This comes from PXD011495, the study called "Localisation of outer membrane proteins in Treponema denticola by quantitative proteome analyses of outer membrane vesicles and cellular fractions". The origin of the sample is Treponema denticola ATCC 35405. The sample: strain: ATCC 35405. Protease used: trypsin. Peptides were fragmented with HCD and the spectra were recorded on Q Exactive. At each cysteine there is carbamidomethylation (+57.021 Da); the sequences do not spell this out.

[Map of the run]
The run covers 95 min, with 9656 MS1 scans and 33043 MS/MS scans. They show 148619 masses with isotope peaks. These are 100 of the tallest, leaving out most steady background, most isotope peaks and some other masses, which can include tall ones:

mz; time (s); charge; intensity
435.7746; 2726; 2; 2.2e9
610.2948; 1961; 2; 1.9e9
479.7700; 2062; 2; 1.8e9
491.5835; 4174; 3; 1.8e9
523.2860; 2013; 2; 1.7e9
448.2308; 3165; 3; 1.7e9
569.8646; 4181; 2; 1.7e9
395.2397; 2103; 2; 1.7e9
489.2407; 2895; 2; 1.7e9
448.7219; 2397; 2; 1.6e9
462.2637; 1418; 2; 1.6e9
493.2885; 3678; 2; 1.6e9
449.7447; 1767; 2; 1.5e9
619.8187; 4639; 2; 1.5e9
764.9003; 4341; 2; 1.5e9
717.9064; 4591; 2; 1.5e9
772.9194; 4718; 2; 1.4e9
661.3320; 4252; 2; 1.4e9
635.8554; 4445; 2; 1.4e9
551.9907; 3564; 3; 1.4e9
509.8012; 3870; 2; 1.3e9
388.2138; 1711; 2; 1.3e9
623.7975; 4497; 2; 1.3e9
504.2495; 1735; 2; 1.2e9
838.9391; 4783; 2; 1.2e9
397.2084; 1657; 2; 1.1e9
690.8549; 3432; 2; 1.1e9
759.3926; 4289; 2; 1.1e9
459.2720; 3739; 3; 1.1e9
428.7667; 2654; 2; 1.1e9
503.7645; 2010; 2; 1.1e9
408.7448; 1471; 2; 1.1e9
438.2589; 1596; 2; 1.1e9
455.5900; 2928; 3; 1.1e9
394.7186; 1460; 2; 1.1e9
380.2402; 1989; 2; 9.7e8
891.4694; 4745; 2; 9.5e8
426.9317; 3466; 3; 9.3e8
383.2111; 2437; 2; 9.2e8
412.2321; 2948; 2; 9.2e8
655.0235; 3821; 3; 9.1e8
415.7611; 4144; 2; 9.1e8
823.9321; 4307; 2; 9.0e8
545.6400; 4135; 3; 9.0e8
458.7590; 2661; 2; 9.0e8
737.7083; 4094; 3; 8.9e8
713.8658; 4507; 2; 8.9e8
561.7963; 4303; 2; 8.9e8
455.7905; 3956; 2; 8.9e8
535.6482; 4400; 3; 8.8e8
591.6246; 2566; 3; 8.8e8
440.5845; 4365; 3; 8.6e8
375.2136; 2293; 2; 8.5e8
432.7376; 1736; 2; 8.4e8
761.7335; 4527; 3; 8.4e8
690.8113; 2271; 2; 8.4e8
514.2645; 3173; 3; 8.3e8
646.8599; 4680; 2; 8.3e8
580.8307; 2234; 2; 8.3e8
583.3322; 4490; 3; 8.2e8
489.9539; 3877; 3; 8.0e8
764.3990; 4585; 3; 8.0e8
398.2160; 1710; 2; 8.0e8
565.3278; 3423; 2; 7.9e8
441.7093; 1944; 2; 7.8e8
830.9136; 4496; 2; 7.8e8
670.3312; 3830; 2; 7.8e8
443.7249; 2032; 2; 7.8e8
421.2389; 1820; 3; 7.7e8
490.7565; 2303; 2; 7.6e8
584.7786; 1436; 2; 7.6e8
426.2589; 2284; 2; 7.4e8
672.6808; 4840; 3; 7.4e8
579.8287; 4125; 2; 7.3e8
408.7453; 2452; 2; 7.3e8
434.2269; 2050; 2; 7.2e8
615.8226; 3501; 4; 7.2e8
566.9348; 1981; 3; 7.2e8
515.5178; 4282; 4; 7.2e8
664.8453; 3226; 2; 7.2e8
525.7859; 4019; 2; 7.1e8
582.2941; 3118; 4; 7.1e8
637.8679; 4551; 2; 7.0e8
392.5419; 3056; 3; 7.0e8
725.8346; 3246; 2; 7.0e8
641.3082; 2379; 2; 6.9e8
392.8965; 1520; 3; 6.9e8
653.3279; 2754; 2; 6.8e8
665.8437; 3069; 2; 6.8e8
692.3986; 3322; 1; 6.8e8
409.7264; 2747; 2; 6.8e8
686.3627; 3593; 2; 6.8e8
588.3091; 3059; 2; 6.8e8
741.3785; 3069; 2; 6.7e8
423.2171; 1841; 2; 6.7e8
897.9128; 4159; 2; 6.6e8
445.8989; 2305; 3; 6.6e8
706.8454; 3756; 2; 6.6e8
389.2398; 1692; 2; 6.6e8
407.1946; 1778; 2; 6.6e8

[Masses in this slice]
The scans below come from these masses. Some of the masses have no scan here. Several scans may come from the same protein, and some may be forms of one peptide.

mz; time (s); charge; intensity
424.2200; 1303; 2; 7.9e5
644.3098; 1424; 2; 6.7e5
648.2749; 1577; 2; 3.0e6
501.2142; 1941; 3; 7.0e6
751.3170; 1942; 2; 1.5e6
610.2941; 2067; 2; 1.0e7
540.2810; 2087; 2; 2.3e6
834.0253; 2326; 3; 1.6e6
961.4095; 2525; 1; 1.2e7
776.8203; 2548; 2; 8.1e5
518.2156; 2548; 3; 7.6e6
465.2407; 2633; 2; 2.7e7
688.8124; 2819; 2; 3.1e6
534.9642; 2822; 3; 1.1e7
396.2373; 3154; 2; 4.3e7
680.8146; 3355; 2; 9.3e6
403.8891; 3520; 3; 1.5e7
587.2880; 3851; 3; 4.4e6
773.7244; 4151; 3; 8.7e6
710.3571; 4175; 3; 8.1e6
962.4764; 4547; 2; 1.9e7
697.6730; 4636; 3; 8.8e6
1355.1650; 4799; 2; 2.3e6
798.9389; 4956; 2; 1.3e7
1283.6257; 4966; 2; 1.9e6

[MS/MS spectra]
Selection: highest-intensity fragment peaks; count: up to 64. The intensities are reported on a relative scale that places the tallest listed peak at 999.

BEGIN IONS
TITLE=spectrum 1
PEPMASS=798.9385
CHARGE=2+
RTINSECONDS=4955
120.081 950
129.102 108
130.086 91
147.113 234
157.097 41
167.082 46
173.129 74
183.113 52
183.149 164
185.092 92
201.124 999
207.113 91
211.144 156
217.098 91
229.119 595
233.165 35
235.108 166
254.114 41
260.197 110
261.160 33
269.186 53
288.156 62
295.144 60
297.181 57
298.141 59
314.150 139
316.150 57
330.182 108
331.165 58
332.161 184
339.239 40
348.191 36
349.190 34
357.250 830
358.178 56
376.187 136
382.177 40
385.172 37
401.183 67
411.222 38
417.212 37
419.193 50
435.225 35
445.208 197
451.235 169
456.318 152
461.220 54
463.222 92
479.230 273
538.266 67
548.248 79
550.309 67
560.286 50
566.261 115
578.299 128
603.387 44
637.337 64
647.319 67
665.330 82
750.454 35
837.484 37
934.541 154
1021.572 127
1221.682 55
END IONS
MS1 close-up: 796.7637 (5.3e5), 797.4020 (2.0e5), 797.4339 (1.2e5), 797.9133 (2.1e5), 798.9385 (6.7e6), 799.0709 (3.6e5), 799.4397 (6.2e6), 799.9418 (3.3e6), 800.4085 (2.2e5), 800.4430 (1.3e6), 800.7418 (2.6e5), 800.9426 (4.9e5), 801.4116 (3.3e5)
First choice: DLFSLSPSFFVPLK
Estimated probability: 99%
Alternative assignments: none
Protein: Diguanylate cyclase A (dgcA, Q73RG3)
Peak assignments:
a_2 201.124
immonium F 120.081
y_3 357.250
b_2 229.119
int PSFF 479.230
y_1 147.113
b_4-H2O 445.208
int PSF 332.161
int FS 235.108
int PL-CO 183.149
int PL 211.144
y_8 934.541
y_4 456.318
int PSF-H2O 314.150
b_3 376.187
int PSFFV 578.299
y_9 1021.572
y_2 260.197
y_1-H2O 129.102
int SP 185.092
b_4 463.222
int FS-CO 207.113
y_1-NH3 130.086
int FS-H2O 217.098
int SLS 288.156
int FF 295.144
b_3-H2O 358.178
y_11 1221.682
int SPSF 419.193
int SP-H2O 167.082
y_5 603.387
int SP-CO 157.097
y_3-H2O 339.239
int SFF 382.177
y_7 837.484
a_3 348.191
a_4 435.225
int LF-CO 233.165
y_6 750.454
int LF 261.160

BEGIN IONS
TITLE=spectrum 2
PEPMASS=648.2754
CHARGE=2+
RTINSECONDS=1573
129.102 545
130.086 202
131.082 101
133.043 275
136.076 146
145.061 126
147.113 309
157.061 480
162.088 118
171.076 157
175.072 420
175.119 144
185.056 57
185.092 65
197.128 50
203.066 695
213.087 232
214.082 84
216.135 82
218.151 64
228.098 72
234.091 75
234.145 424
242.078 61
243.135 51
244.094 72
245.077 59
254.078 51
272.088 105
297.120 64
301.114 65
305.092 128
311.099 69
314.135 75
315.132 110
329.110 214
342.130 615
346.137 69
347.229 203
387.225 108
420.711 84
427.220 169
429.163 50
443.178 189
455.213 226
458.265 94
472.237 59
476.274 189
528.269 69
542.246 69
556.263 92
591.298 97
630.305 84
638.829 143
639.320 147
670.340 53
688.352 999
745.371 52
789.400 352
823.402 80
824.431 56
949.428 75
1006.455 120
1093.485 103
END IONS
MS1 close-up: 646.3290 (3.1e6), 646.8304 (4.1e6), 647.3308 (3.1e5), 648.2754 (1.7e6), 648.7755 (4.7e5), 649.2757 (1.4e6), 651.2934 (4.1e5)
First choice: SDSGCTPDEISK
Estimated probability: 99%
Alternative assignments: none
Protein: Diguanylate cyclase A (dgcA, Q73RG3)
Peak assignments:
y_6 688.352
b_2 203.066
int PDE 342.130
y_1-H2O 129.102
y_2 234.145
a_2 175.072
y_7 789.400
y_1 147.113
immonium C(cam) 133.043
int PD 213.087
int PDEI 455.213
b_4-H2O 329.110
y_3 347.229
y_1-NH3 130.086
int TPDE 443.178
y_4 476.274
int SGC 305.092
int SG 145.061
y_9 1006.455
b_3-H2O 272.088
y_10 1093.485
y_5 591.298
y_4-H2O 458.265
y_2-H2O 216.135
y_8 949.428
int TPD 314.135
int PDEIS 542.246
int PD-CO 185.092
int DE 245.077
b_2-H2O 185.056
y_6-H2O 670.340
int EI 243.135

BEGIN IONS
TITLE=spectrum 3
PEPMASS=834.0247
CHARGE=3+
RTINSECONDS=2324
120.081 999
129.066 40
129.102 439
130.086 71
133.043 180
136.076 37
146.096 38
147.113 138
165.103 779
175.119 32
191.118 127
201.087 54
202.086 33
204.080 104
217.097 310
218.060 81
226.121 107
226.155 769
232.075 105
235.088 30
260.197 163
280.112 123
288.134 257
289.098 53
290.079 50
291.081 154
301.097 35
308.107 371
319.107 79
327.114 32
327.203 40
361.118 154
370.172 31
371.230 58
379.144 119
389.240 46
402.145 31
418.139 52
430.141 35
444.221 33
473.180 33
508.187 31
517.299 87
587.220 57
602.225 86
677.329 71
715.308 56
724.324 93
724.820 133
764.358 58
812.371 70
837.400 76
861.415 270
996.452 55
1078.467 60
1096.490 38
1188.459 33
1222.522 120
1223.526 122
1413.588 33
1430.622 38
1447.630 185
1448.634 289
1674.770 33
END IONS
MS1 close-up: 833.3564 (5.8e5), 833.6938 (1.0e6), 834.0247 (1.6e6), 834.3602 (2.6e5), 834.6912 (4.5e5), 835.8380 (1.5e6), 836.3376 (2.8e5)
First choice: FCAECGTPKPQGSGCPSCGAELK at M+2
Estimated probability: 70%
Alternative assignments: FCAECGTPKPQ(+0.98)GSGCPSCGAELK at M+1 (30%)
The 1 Da shift has two readings: isotope or deamidation.
Protein: SPFH domain-containing protein (TDE_2485, Q73JS5)
Peak assignments for the first candidate:
immonium F 120.081
y_1-H2O 129.102
b_2 308.107
y_14 isotope 1448.634
y_8 861.415
y_14 1447.630
immonium C(cam) 133.043
y_2 260.197
int CAE 361.118
y_1 147.113
y_14 2+ isotope 724.820
a_2 280.112
y_12 isotope 1223.526
y_12 1222.522
b_3 379.144
y_14 2+ 724.324
y_5 517.299
int PSCGAE 602.225
int CGT 319.107
y_1-NH3 130.086
y_6 677.329
y_10 1078.467
y_3-H2O 371.230
y_7 764.358
y_14-H2O 2+ 715.308
int CGA 289.098
int AECG 418.139
y_3 389.240
int TPK 327.203
int CGT-H2O 301.097
int PSCGA 473.180
int SGCP 402.145
b_4 508.187
int PQGS 370.172

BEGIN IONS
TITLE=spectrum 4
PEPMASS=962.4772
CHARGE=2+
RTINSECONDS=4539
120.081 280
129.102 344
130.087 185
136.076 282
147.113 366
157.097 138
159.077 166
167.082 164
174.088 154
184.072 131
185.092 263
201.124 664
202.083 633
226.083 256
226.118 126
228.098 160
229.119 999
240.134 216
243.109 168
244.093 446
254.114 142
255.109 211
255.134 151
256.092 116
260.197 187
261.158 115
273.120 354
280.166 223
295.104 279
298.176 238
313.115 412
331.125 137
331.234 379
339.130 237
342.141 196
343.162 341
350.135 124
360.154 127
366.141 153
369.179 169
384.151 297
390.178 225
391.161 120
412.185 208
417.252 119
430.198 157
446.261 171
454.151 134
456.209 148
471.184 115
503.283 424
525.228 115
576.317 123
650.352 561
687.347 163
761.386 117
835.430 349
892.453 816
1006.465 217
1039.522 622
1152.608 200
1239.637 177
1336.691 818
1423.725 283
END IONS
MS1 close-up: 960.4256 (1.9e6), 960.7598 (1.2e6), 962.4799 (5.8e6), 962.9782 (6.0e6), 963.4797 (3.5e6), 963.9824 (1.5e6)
First choice: VENSASPSLFGGQFGDALK
Estimated probability: 99%
Alternative assignments: none
Protein: SPFH domain-containing protein (TDE_2485, Q73JS5)
Peak assignments:
b_2 229.119
y_13 1336.691
y_9 892.453
a_2 201.124
int NS 202.083
y_10 1039.522
y_6 650.352
int EN 244.093
y_5 503.283
int ENS-H2O 313.115
y_3 331.234
y_1 147.113
int NSA 273.120
y_8 835.430
y_1-H2O 129.102
b_3 343.162
y_14 1423.725
immonium F 120.081
int SP 185.092
int EN-H2O 226.083
int PSL 298.176
int FGGQ 390.178
int PSL-H2O 280.166
int NSA-H2O 255.109
b_4-H2O 412.185
y_11 1152.608
y_2 260.197
y_1-NH3 130.087
y_12 1239.637
y_4 446.261
int GGQ 243.109
int SA 159.077
int SP-H2O 167.082
b_4 430.198
int NS-CO 174.088
int SP-CO 157.097
int ENS 331.125
int NS-H2O 184.072
int NSAS 360.154
int FGDA 391.161
y_7-NH3 761.386
int LF 261.158

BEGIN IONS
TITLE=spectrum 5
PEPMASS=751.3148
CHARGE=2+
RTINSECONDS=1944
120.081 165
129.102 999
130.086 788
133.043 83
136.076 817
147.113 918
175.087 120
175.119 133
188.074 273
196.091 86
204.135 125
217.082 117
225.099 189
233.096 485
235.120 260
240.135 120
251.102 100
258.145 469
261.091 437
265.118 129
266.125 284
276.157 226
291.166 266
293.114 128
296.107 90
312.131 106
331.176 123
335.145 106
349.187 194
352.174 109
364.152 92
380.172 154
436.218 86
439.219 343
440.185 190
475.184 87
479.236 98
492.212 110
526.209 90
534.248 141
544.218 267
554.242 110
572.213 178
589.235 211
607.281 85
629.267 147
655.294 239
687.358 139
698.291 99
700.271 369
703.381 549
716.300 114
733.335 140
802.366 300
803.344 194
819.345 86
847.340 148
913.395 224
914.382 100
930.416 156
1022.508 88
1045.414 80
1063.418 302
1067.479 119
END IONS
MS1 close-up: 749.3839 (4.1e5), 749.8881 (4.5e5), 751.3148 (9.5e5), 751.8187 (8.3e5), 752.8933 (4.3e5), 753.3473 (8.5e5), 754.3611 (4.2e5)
First choice: MESSHQFTDYEK
Estimated probability: 99%
Alternative assignments: none
Protein: Diguanylate cyclase A (dgcA, Q73RG3)
Peak assignments:
y_1-H2O 129.102
y_1 147.113
immonium Y 136.076
y_1-NH3 130.086
a_2 233.096
y_2-H2O 258.145
b_2 261.091
b_6 700.271
y_3 439.219
b_9 1063.418
y_6 802.366
int HQ 266.125
a_5 544.218
y_5 655.294
y_2 276.157
y_7-NH3 913.395
int SH 225.099
b_5 572.213
immonium F 120.081
y_7 930.416
b_7 847.340
y_8 2+ 534.248
int YE-CO 265.118
int YE 293.114
y_8 1067.479
int ES 217.082
y_4 554.242
int QFTD 492.212
int SSH 312.131
int FTD 364.152
a_7 819.345
b_9-H2O 1045.414

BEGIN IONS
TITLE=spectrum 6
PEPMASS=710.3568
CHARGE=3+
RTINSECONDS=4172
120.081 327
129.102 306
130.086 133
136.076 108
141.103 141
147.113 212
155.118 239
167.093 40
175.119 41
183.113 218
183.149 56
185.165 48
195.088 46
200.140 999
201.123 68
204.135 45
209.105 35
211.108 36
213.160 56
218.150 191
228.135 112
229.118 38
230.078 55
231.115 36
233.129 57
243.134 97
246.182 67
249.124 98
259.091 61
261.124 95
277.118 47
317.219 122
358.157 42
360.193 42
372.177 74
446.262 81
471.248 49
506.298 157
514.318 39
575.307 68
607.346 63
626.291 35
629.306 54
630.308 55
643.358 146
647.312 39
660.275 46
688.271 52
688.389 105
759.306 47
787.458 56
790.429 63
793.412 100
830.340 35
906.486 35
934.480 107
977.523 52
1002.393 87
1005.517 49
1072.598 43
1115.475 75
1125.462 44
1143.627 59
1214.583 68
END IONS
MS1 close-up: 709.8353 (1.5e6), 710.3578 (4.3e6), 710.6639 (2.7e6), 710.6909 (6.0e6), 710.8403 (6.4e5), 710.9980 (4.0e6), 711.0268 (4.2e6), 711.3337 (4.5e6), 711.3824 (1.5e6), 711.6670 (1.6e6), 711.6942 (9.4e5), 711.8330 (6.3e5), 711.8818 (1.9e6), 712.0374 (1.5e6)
First choice: NINDTYGHAAGDIVLEEVAK
Estimated probability: 99%
Alternative assignments: none
Protein: Diguanylate cyclase A (dgcA, Q73RG3)
Peak assignments:
a_2 200.140
y_1-H2O 129.102
y_1 147.113
y_2 218.150
y_1-NH3 130.086
y_3 317.219
b_2 228.135
immonium Y 136.076
y_6 688.389
y_4 446.262
int LEE 372.177
y_5 575.307
y_2-NH3 201.123
y_11 1143.627
y_7 787.458
int VLEE 471.248
y_10 1072.598
b_2-NH3 211.108

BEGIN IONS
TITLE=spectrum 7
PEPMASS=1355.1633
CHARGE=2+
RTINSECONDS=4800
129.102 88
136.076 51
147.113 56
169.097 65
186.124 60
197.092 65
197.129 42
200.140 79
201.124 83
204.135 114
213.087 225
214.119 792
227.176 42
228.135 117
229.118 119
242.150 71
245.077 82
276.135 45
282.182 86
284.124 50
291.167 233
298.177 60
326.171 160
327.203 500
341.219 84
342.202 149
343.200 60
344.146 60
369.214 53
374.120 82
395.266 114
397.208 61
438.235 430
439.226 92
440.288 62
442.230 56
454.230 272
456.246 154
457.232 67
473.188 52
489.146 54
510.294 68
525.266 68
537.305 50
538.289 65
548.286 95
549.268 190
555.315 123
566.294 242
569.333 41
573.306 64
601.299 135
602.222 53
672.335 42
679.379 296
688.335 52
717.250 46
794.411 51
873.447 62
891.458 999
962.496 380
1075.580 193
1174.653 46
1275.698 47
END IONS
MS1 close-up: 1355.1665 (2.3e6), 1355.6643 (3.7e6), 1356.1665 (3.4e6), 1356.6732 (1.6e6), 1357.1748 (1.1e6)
First choice: VNLLDLDEEDYDTVLAPDIQFSGK
Estimated probability: 99%
Alternative assignments: none
Protein: Cell shape determination protein CcmA (TDE_1888, Q73LH5)
Peak assignments:
y_8 891.458
b_2 214.119
b_3 327.203
y_4 438.235
y_9 962.496
y_6 679.379
int PDIQ 454.230
y_5 566.294
y_3 291.167
int PD 213.087
y_10 1075.580
y_5-NH3 549.268
int PDI 326.171
int NLLD 456.246
int LLD 342.202
int PDIQF 601.299
b_5 555.315
int LD 229.118
int NL 228.135
y_2 204.135
y_5-H2O 548.286
y_1-H2O 129.102
int LAP 282.182
int NLL 341.219
int TV 201.124
int DE 245.077
int DEE 374.120
int NL-CO 200.140
int IQ 242.150
int LDLD 457.232
int AP 169.097
b_5-NH3 538.289
b_2-NH3 197.092
y_8-H2O 873.447
b_4 440.288
int LAPD 397.208
int DLD 344.146
a_2 186.124
y_1 147.113
int DEED 489.146
int PDIQFS 688.335
int DLDE 473.188
y_7 794.411
immonium Y 136.076
int APD 284.124
b_5-H2O 537.305
y_12 1275.698
y_11 1174.653
int QF 276.135
int LL 227.176

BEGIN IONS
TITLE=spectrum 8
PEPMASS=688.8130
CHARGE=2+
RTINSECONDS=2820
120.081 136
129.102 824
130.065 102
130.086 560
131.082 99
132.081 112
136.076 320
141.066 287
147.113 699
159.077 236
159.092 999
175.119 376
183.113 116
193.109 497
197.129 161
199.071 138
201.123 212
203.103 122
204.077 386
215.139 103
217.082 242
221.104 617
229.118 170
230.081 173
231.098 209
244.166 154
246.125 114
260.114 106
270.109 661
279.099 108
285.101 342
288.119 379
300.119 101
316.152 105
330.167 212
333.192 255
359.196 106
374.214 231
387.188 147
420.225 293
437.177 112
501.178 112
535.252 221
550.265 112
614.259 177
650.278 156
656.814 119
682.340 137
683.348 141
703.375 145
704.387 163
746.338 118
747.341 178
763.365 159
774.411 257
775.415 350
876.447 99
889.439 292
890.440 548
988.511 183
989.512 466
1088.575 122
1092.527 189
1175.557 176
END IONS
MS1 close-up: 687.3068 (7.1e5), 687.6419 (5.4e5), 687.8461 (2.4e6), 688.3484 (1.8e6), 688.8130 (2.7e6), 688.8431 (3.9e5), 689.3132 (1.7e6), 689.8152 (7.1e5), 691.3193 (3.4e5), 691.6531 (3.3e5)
First choice: HM(+15.99)SEILDDSWK
Estimated probability: 99%
Alternative assignments: none
Protein: SPFH domain-containing protein (TDE_2485, Q73JS5)
Peak assignments:
immonium W 159.092
y_1-H2O 129.102
y_1 147.113
b_2-CH4SO 221.104
y_1-NH3 130.086
b_2 285.101
y_3 420.225
y_2 333.192
y_4 535.252
int SEI 330.167
y_9 1092.527
b_5 614.259
y_10-CH4SO 1175.557
y_6 763.365
y_5 650.278
precursor-CH4SO 2+ 656.814
y_6-NH3 746.338
b_5-CH4SO 550.265
b_4 501.178
b_4-CH4SO 437.177
y_7 876.447

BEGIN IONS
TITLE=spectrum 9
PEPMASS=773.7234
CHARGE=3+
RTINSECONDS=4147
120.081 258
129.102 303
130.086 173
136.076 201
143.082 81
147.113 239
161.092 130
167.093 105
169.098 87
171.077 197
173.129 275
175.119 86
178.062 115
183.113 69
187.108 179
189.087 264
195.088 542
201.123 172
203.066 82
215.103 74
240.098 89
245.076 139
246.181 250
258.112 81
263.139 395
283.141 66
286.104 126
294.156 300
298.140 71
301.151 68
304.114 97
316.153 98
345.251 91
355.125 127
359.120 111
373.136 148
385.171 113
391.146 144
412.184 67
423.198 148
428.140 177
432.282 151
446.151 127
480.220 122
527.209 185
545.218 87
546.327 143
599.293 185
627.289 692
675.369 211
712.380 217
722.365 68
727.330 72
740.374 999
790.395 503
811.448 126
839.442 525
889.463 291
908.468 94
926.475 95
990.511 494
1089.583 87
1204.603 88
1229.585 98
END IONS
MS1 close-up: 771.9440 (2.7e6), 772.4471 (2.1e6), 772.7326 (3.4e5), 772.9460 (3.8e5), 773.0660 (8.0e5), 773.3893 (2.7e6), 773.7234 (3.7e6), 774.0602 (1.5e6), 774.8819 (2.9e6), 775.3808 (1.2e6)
First choice: GHVEGFLVSTSDVTVDENSVVK at M+1
Estimated probability: 99%
Alternative assignments: none
Protein: Cell shape determination protein CcmA (TDE_1888, Q73LH5)
Peak assignments:
b_7 740.374
b_6 627.289
b_2 195.088
b_8 839.442
y_7 790.395
y_9 990.511
y_1-H2O 129.102
b_3 294.156
y_8 889.463
y_3 2+ 173.129
int ST 189.087
immonium F 120.081
y_2 246.181
y_1 147.113
a_7 712.380
y_6 675.369
int ST-H2O 171.077
a_6 599.293
int VS 187.108
y_1-NH3 130.086
int VT 201.123
y_4 432.282
b_4 423.198
int STSD 391.146
y_5 546.327
int DE 245.076
int ST-CO 161.092
int DENS 446.151
int TSD-H2O 286.104
a_8 811.448
b_5 480.220
int DEN 359.120
a_2 167.093
int DVT 316.153
b_12 1229.585
int TSD 304.114
b_9 926.475
b_9-H2O 908.468
y_3 345.251
y_11 1204.603
y_10 1089.583
int VS-H2O 169.098
int SD 203.066
int DV 215.103
int DVT-H2O 298.140
int VT-H2O 183.113
int NSV 301.151
b_7-H2O 722.365
int NSV-H2O 283.141

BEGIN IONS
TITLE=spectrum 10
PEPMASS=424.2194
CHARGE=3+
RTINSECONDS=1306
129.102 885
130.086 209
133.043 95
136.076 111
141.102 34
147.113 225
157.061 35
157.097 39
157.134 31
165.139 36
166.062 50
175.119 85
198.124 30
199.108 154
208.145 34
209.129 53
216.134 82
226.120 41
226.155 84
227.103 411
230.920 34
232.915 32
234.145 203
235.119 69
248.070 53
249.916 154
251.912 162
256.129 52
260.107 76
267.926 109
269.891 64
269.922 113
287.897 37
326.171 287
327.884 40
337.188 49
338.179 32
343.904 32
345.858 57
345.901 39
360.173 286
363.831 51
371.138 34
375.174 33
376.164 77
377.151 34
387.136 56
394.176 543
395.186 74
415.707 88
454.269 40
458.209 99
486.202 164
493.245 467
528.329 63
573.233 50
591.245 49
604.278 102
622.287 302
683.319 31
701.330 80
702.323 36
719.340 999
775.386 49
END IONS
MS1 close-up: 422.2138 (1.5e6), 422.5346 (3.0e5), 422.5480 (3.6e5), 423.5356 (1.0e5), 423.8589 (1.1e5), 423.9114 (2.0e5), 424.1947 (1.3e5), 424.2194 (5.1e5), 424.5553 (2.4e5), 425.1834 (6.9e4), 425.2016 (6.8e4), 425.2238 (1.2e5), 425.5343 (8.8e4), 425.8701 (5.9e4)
First choice: none found

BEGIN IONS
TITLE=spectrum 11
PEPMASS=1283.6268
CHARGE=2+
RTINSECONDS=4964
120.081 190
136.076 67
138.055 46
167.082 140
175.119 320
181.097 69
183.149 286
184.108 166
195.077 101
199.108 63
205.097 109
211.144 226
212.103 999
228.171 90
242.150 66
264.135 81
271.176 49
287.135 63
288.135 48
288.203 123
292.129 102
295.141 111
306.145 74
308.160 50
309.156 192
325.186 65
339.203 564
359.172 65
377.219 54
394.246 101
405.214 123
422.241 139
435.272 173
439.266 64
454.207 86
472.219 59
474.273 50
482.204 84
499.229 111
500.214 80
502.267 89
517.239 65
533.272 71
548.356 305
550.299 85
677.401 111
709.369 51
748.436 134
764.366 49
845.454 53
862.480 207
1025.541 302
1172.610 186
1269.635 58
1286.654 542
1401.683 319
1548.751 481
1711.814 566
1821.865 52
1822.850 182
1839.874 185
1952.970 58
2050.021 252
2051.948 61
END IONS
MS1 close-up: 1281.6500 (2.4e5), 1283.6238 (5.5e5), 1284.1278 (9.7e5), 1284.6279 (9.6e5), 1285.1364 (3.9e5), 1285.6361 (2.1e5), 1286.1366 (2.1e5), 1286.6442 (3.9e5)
First choice: FGTPNPLQYFDNFYNAELFLR
Estimated probability: 99%
Alternative assignments: none
Protein: SPFH domain-containing protein (TDE_2485, Q73JS5)
Peak assignments:
int PN 212.103
y_13 1711.814
int PLQ 339.203
y_10 1286.654
y_12 1548.751
y_1 175.119
y_11 1401.683
y_4 548.356
y_8 1025.541
int PL-CO 183.149
y_16 2050.021
int PL 211.144
y_7 862.480
int PNP 309.156
immonium F 120.081
y_9 1172.610
y_14 1839.874
y_14-NH3 1822.850
y_3 435.272
int PN-CO 184.108
int PNPL 422.241
y_6 748.436
int LQY 405.214
y_2 288.203
y_5 677.401
b_5-H2O 499.229
b_2 205.097
int QY 292.129
int PLQY 502.267
int PNPLQ 550.299
int QY-CO 264.135
b_5-NH3 500.214
b_3 306.145
int TP-H2O 181.097
immonium Y 136.076
int LQ 242.150
b_5 517.239
int NPL 325.186
int TP 199.108
y_15 1952.970
y_10-NH3 1269.635
y_7-NH3 845.454
y_14-H2O 1821.865
b_7-H2O 709.369
int PLQYFD 764.366
y_2-NH3 271.176
b_3-H2O 288.135

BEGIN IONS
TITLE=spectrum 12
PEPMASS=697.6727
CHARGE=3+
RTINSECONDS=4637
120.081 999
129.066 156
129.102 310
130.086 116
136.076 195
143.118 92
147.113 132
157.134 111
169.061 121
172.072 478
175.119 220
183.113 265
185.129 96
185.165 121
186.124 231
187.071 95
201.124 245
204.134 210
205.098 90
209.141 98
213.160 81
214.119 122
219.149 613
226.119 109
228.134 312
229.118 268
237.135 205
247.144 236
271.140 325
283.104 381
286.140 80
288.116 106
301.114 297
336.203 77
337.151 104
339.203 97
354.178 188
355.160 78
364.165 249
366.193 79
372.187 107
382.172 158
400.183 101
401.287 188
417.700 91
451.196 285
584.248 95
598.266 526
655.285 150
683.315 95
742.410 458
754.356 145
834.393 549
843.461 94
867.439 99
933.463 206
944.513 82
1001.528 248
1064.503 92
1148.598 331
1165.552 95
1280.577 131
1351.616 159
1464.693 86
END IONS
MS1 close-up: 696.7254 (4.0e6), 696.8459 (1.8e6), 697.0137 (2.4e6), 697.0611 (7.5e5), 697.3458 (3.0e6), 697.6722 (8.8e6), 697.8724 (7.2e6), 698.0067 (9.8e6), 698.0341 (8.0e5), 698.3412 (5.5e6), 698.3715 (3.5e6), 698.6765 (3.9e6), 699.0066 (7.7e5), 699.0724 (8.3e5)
First choice: GAVEGNVLADTMVHVFSCGK
Estimated probability: 99%
Alternative assignments: none
Protein: Cell shape determination protein CcmA (TDE_1888, Q73LH5)
Peak assignments:
immonium F 120.081
y_7 834.393
y_5 598.266
int EGN-H2O 283.104
int GNV 271.140
b_3 228.134
y_1-H2O 129.102
int EGN 301.114
y_4 451.196
y_3 364.165
y_2-H2O 186.124
y_2 204.134
y_8 933.463
y_12 1351.616
b_2 129.066
y_1 147.113
y_11 1280.577
y_1-NH3 130.086
int VEGN 400.183
y_10 1165.552
y_9 1064.503
y_7 2+ 417.700
y_13 1464.693
int VEG 286.140
int VHV 336.203

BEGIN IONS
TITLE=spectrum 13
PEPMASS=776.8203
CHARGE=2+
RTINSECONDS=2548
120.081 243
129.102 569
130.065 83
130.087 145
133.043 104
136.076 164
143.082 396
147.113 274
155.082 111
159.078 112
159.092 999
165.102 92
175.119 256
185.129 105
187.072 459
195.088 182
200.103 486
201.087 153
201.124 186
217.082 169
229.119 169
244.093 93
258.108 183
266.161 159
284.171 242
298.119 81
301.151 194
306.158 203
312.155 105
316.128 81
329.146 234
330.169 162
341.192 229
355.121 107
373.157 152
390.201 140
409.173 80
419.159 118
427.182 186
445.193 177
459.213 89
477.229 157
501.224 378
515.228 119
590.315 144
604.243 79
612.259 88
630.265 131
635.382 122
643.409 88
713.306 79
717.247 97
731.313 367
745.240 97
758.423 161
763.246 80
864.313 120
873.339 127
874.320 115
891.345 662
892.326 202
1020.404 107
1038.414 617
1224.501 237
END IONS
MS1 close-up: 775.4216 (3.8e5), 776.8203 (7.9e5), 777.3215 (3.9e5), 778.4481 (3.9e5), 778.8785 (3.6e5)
First choice: AAGEWFCTECGHK
Estimated probability: 99%
Alternative assignments: none
Protein: SPFH domain-containing protein (TDE_2485, Q73JS5)
Peak assignments:
immonium W 159.092
y_7 891.345
y_8 1038.414
y_1-H2O 129.102
b_3 200.103
int GE 187.072
b_2 143.082
y_4 501.224
y_6 731.313
y_1 147.113
immonium F 120.081
y_2 284.171
y_9 1224.501
b_4 329.146
y_3 341.192
a_4 301.151
int AGE 258.108
int GH 195.088
y_2-H2O 266.161
y_1-NH3 130.087
y_5 630.265
y_7-H2O 873.339
b_5 515.228
y_7-NH3 874.320
int GE-CO 159.078
y_8-H2O 1020.404
int CGH 355.121
immonium C(cam) 133.043
y_5-H2O 612.259
int EW 316.128
int EW-H2O 298.119
y_6-H2O 713.306
y_9-NH3 2+ 604.243

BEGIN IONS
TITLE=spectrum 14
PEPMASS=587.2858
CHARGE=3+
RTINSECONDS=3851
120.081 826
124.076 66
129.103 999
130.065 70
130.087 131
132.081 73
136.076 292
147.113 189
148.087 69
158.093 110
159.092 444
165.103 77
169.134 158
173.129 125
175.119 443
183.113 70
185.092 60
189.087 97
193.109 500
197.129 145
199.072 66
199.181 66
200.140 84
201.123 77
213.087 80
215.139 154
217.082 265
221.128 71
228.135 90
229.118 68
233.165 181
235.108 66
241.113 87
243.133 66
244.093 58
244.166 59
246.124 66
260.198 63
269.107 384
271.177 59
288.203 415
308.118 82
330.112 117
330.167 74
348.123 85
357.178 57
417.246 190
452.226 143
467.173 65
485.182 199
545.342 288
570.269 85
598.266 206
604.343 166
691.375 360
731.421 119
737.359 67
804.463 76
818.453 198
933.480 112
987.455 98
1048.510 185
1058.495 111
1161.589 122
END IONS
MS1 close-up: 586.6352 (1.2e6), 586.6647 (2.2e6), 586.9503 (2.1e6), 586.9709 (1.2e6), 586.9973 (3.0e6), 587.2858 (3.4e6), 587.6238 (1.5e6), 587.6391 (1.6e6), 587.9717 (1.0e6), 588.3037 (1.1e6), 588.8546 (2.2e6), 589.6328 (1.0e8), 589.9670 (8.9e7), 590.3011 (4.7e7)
First choice: HMSEILDDSWKELR at M+1
Estimated probability: 90%
Alternative assignments: none
Protein: SPFH domain-containing protein (TDE_2485, Q73JS5)
Peak assignments:
immonium W 159.092
y_1 175.119
y_2 288.203
b_2 269.107
y_4 545.342
b_5 598.266
b_4 485.182
y_6 818.453
y_3 417.246
y_8 1048.510
y_9 1161.589
y_5 731.421
int MSE-H2O 330.112
y_7 933.480
y_1-NH3 158.093
a_2 241.113
int MSE 348.123
a_5 570.269
int SEI 330.167
y_12-NH3 2+ 737.359
b_4-H2O 467.173
y_2-NH3 271.177

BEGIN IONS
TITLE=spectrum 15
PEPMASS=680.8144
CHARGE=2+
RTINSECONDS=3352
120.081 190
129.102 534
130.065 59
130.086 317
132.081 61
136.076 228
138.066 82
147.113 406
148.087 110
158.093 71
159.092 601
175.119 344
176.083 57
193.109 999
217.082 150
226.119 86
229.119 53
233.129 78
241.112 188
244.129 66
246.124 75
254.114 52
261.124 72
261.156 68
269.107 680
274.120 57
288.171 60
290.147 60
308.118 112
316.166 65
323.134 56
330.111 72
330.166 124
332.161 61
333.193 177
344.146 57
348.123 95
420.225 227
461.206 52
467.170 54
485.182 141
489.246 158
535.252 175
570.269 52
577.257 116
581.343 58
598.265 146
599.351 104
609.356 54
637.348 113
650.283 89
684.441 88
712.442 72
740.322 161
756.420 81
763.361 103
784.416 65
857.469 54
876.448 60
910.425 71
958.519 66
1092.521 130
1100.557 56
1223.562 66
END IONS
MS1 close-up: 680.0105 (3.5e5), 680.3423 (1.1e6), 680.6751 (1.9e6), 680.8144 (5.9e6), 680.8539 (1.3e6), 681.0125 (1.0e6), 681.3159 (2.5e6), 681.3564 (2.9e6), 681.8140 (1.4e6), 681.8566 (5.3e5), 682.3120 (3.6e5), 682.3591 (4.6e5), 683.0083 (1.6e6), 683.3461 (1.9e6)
Relative to scan 8, the neutral mass is about 16.00 Da lighter. The peaks in common include scan 8's y_1, y_2, y_3, y_4, y_5, y_6, y_7 and y_9. Shifted by that mass: that scan's b_2 to 269.107, b_4 to 485.182, b_5 to 598.265.
First choice: HMSEILDDSWK
Estimated probability: 99%
Alternative assignments: none
Protein: SPFH domain-containing protein (TDE_2485, Q73JS5)
Peak assignments:
b_2 269.107
immonium W 159.092
y_1-H2O 129.102
y_1 147.113
y_1-NH3 130.086
y_3 420.225
a_2 241.112
y_2 333.193
y_4 535.252
b_5 598.265
b_4 485.182
y_9 1092.521
int SEI 330.166
y_6 763.361
int MSE 348.123
y_5 650.283
int MSE-H2O 330.111
y_10 1223.562
y_2-NH3 316.166
y_7 876.448
int LDD 344.146
b_4-H2O 467.170
a_5 570.269
int MSEI 461.206

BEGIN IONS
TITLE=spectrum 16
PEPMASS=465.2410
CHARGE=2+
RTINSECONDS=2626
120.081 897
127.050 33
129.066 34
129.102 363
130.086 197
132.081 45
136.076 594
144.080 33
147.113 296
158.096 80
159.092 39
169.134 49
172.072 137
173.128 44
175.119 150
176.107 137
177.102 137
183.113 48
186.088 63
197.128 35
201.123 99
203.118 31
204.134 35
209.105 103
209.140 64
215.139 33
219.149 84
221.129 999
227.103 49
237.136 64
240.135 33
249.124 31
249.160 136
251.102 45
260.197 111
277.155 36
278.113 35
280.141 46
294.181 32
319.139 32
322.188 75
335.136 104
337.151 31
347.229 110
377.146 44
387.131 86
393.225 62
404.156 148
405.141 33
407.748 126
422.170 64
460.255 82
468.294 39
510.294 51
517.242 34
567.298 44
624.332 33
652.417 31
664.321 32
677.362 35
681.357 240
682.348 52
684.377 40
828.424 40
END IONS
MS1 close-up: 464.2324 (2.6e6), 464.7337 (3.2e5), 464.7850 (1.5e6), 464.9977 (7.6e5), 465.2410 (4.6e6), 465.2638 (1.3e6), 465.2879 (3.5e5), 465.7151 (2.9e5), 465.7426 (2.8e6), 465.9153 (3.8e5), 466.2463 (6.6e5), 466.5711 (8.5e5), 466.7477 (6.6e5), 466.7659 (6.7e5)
First choice: TFGNYSIK
Estimated probability: 99%
Alternative assignments: none
Protein: SPFH domain-containing protein (TDE_2485, Q73JS5)
Peak assignments:
a_2 221.129
immonium F 120.081
immonium Y 136.076
y_1-H2O 129.102
y_1 147.113
y_6 681.357
y_1-NH3 130.086
int GN 172.072
y_2 260.197
y_3 347.229
int GNY 335.136
int SI 201.123
int GNYS 422.170
y_4 510.294
int SI-H2O 183.113
int YS 251.102
int SI-CO 173.128
y_7 828.424
int NY 278.113
y_5 624.332
int FGN 319.139
b_2 249.124

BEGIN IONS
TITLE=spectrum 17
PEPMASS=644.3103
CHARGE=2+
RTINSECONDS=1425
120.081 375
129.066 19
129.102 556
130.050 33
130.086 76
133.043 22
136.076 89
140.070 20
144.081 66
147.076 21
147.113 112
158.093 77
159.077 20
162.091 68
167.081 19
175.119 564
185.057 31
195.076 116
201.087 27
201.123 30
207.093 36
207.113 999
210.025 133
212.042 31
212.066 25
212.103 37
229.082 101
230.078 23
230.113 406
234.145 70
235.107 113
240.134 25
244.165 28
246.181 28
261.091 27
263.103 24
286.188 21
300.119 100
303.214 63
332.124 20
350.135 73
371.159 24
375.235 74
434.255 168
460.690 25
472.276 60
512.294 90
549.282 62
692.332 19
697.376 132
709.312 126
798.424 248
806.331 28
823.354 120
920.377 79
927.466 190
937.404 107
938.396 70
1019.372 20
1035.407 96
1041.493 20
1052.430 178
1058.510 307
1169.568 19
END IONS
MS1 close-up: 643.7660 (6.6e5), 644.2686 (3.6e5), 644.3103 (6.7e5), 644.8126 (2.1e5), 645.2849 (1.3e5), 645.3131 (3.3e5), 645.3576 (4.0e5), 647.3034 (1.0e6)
First choice: TQMETGQHSIR
Estimated probability: 99%
Alternative assignments: none
Protein: DNA-damage-inducible protein J, putative (TDE_1573, Q73MD5)
Peak assignments:
y_1 175.119
b_2 230.113
y_9 1058.510
y_7 798.424
y_8 927.466
y_6 697.376
y_4 512.294
y_1-NH3 158.093
y_3 375.235
b_2-H2O 212.103
Probable second peptide in the scan: SFDNNCDMKR/2 at m/z 643.77, with b_2 235.107, y_2 303.214, b_3 350.135, y_3 434.255, y_4 549.282, y_5 709.312, y_6 823.354, y_7 937.404, y_8 1052.430

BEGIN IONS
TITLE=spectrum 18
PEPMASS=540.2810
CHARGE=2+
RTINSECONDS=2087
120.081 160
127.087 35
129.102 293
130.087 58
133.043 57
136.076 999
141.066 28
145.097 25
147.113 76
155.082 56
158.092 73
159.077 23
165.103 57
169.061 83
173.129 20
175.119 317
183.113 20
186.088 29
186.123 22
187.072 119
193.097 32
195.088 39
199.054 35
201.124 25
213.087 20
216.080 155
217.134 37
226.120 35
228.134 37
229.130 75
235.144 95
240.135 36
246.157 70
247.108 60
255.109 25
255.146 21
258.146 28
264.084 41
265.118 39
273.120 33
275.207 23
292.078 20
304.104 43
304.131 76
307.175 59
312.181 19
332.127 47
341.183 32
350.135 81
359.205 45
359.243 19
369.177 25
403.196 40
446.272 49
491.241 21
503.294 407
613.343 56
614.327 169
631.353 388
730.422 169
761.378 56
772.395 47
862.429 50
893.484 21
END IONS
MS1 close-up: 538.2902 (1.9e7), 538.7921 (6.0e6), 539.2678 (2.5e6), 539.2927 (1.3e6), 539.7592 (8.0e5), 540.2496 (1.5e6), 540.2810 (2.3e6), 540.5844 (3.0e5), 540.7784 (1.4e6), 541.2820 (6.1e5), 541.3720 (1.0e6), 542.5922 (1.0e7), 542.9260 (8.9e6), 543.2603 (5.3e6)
First choice: EGYVQGSIAR
Estimated probability: 99%
Alternative assignments: none
Protein: SPFH domain-containing protein (TDE_2485, Q73JS5)
Peak assignments:
immonium Y 136.076
y_5 503.294
y_6 631.353
y_1 175.119
y_7 730.422
y_6-NH3 614.327
b_2 187.072
b_2-H2O 169.061
b_3 350.135
y_2-NH3 229.130
y_1-NH3 158.092
y_2 246.157
y_6-H2O 2+ 307.175
y_6-H2O 613.343
y_4 446.272
b_3-H2O 332.127
int VQ 228.134
int GSI-H2O 240.135
int QGS 273.120
int QG 186.088
int GSI 258.146
int SI 201.124
int QGS-H2O 255.109
a_2 159.077
y_8 893.484
int SI-H2O 183.113
int SI-CO 173.129
y_3 359.243

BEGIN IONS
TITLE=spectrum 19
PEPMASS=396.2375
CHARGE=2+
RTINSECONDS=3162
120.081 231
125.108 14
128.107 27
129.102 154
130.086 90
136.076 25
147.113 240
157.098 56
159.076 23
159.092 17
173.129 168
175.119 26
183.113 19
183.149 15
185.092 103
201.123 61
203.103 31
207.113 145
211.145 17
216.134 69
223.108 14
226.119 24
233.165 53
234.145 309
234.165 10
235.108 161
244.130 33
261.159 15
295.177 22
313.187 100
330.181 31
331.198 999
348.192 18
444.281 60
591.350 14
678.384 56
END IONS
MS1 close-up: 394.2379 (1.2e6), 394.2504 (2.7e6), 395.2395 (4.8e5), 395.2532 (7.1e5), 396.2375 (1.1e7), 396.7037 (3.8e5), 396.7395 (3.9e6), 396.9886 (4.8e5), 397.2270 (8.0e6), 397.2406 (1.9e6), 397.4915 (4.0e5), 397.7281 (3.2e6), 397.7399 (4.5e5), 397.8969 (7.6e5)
First choice: ISFIPSK
Estimated probability: 99%
Alternative assignments: none
Protein: SPFH domain-containing protein (TDE_2485, Q73JS5)
Peak assignments:
y_3 331.198
y_2 234.145
y_1 147.113
immonium F 120.081
a_2 173.129
int SF 235.108
y_1-H2O 129.102
int SF-CO 207.113
int PS 185.092
y_3-H2O 313.187
y_1-NH3 130.086
y_2-H2O 216.134
b_2 201.123
y_4 444.281
y_6 678.384
int PS-CO 157.098
int FI-CO 233.165
b_3-H2O 330.181
b_2-H2O 183.113
b_3 348.192
int IP 211.145
int IP-CO 183.149
int FI 261.159
y_5 591.350

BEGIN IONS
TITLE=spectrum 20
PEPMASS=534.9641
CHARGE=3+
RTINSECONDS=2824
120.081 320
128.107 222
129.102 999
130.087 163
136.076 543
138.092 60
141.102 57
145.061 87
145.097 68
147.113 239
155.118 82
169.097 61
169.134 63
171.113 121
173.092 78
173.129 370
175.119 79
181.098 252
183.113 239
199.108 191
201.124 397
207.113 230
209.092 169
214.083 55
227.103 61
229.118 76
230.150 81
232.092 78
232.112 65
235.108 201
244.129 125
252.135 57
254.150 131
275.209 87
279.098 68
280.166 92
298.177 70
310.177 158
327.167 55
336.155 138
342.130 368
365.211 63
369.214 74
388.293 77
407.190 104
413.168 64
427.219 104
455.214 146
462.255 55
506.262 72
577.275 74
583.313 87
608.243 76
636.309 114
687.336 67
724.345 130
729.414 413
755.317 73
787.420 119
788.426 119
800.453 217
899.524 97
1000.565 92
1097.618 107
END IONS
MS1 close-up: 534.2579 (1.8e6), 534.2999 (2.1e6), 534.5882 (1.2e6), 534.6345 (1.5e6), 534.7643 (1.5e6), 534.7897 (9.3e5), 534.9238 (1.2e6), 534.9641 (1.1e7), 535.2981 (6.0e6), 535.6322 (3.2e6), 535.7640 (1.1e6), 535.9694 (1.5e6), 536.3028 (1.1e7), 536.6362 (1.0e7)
First choice: VTAYAPTVAPEDLKK
Estimated probability: 99%
Alternative assignments: none
Protein: Glutathione peroxidase (TDE_1729, Q73LY3)
Peak assignments:
y_1-H2O 129.102
immonium Y 136.076
y_6 729.414
b_2 201.124
a_2 173.129
int PED 342.130
y_1 147.113
b_2-H2O 183.113
y_7 800.453
y_1-NH3 130.087
int PEDL 455.214
int TAY 336.155
b_3-H2O 254.150
y_10 1097.618
int TAYA 407.190
y_8 899.524
int PTV-H2O 280.166
y_9 1000.565
int PEDLK 583.313
y_2 275.209
y_3 388.293
int APTV 369.214
b_5 506.262
int PTV 298.177
int APED 413.168
y_6 2+ 365.211

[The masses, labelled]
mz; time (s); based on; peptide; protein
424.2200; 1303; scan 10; unknown; -
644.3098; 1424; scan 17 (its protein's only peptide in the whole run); TQMETGQHSIR; DNA-damage-inducible protein J, putative (Q73MD5) (rests on one peptide)
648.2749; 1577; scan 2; SDSGCTPDEISK; dgcA
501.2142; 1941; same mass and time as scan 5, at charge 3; MESSHQFTDYEK; dgcA
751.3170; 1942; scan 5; MESSHQFTDYEK; dgcA
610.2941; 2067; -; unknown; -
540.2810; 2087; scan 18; EGYVQGSIAR; SPFH domain-containing protein (Q73JS5)
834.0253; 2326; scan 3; FCAECGTPKPQGSGCPSCGAELK at M+2 (uncertain); SPFH domain-containing protein (Q73JS5)
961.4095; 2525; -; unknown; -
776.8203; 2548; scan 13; AAGEWFCTECGHK; SPFH domain-containing protein (Q73JS5)
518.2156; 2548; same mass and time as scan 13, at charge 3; AAGEWFCTECGHK; SPFH domain-containing protein (Q73JS5)
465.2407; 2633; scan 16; TFGNYSIK; SPFH domain-containing protein (Q73JS5)
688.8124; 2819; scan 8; HM(+15.99)SEILDDSWK; SPFH domain-containing protein (Q73JS5)
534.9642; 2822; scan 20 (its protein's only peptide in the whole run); VTAYAPTVAPEDLKK; Glutathione peroxidase (Q73LY3) (rests on one peptide)
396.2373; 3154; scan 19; ISFIPSK; SPFH domain-containing protein (Q73JS5)
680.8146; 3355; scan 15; HMSEILDDSWK; SPFH domain-containing protein (Q73JS5)
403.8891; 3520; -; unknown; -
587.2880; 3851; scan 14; HMSEILDDSWKELR at M+1; SPFH domain-containing protein (Q73JS5)
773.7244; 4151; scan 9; GHVEGFLVSTSDVTVDENSVVK at M+1; Cell shape determination protein CcmA (Q73LH5)
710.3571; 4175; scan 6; NINDTYGHAAGDIVLEEVAK; dgcA
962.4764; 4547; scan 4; VENSASPSLFGGQFGDALK; SPFH domain-containing protein (Q73JS5)
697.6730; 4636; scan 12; GAVEGNVLADTMVHVFSCGK; Cell shape determination protein CcmA (Q73LH5)
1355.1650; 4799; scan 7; VNLLDLDEEDYDTVLAPDIQFSGK; Cell shape determination protein CcmA (Q73LH5)
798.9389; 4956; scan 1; DLFSLSPSFFVPLK; dgcA
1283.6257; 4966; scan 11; FGTPNPLQYFDNFYNAELFLR; SPFH domain-containing protein (Q73JS5)

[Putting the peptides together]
- Scans 1, 2, 5 and 6: 4 peptides of Diguanylate cyclase A (dgcA, Q73RG3). These scans cover residues 117-128, 138-151, 166-177 and 247-266 of its 371 residues.
- Scans 3, 4, 8, 11, 13, 14, 15, 16, 18 and 19: 9 peptides of SPFH domain-containing protein (TDE_2485, Q73JS5). These scans cover residues 90-108, 139-167, 217-223, 230-243, 281-290, 354-366 and 371-393 of its 406 residues.
- Scans 7, 9 and 12: 3 peptides of Cell shape determination protein CcmA (TDE_1888, Q73LH5). These scans cover residues 7-30, 41-62 and 74-93 of its 125 residues.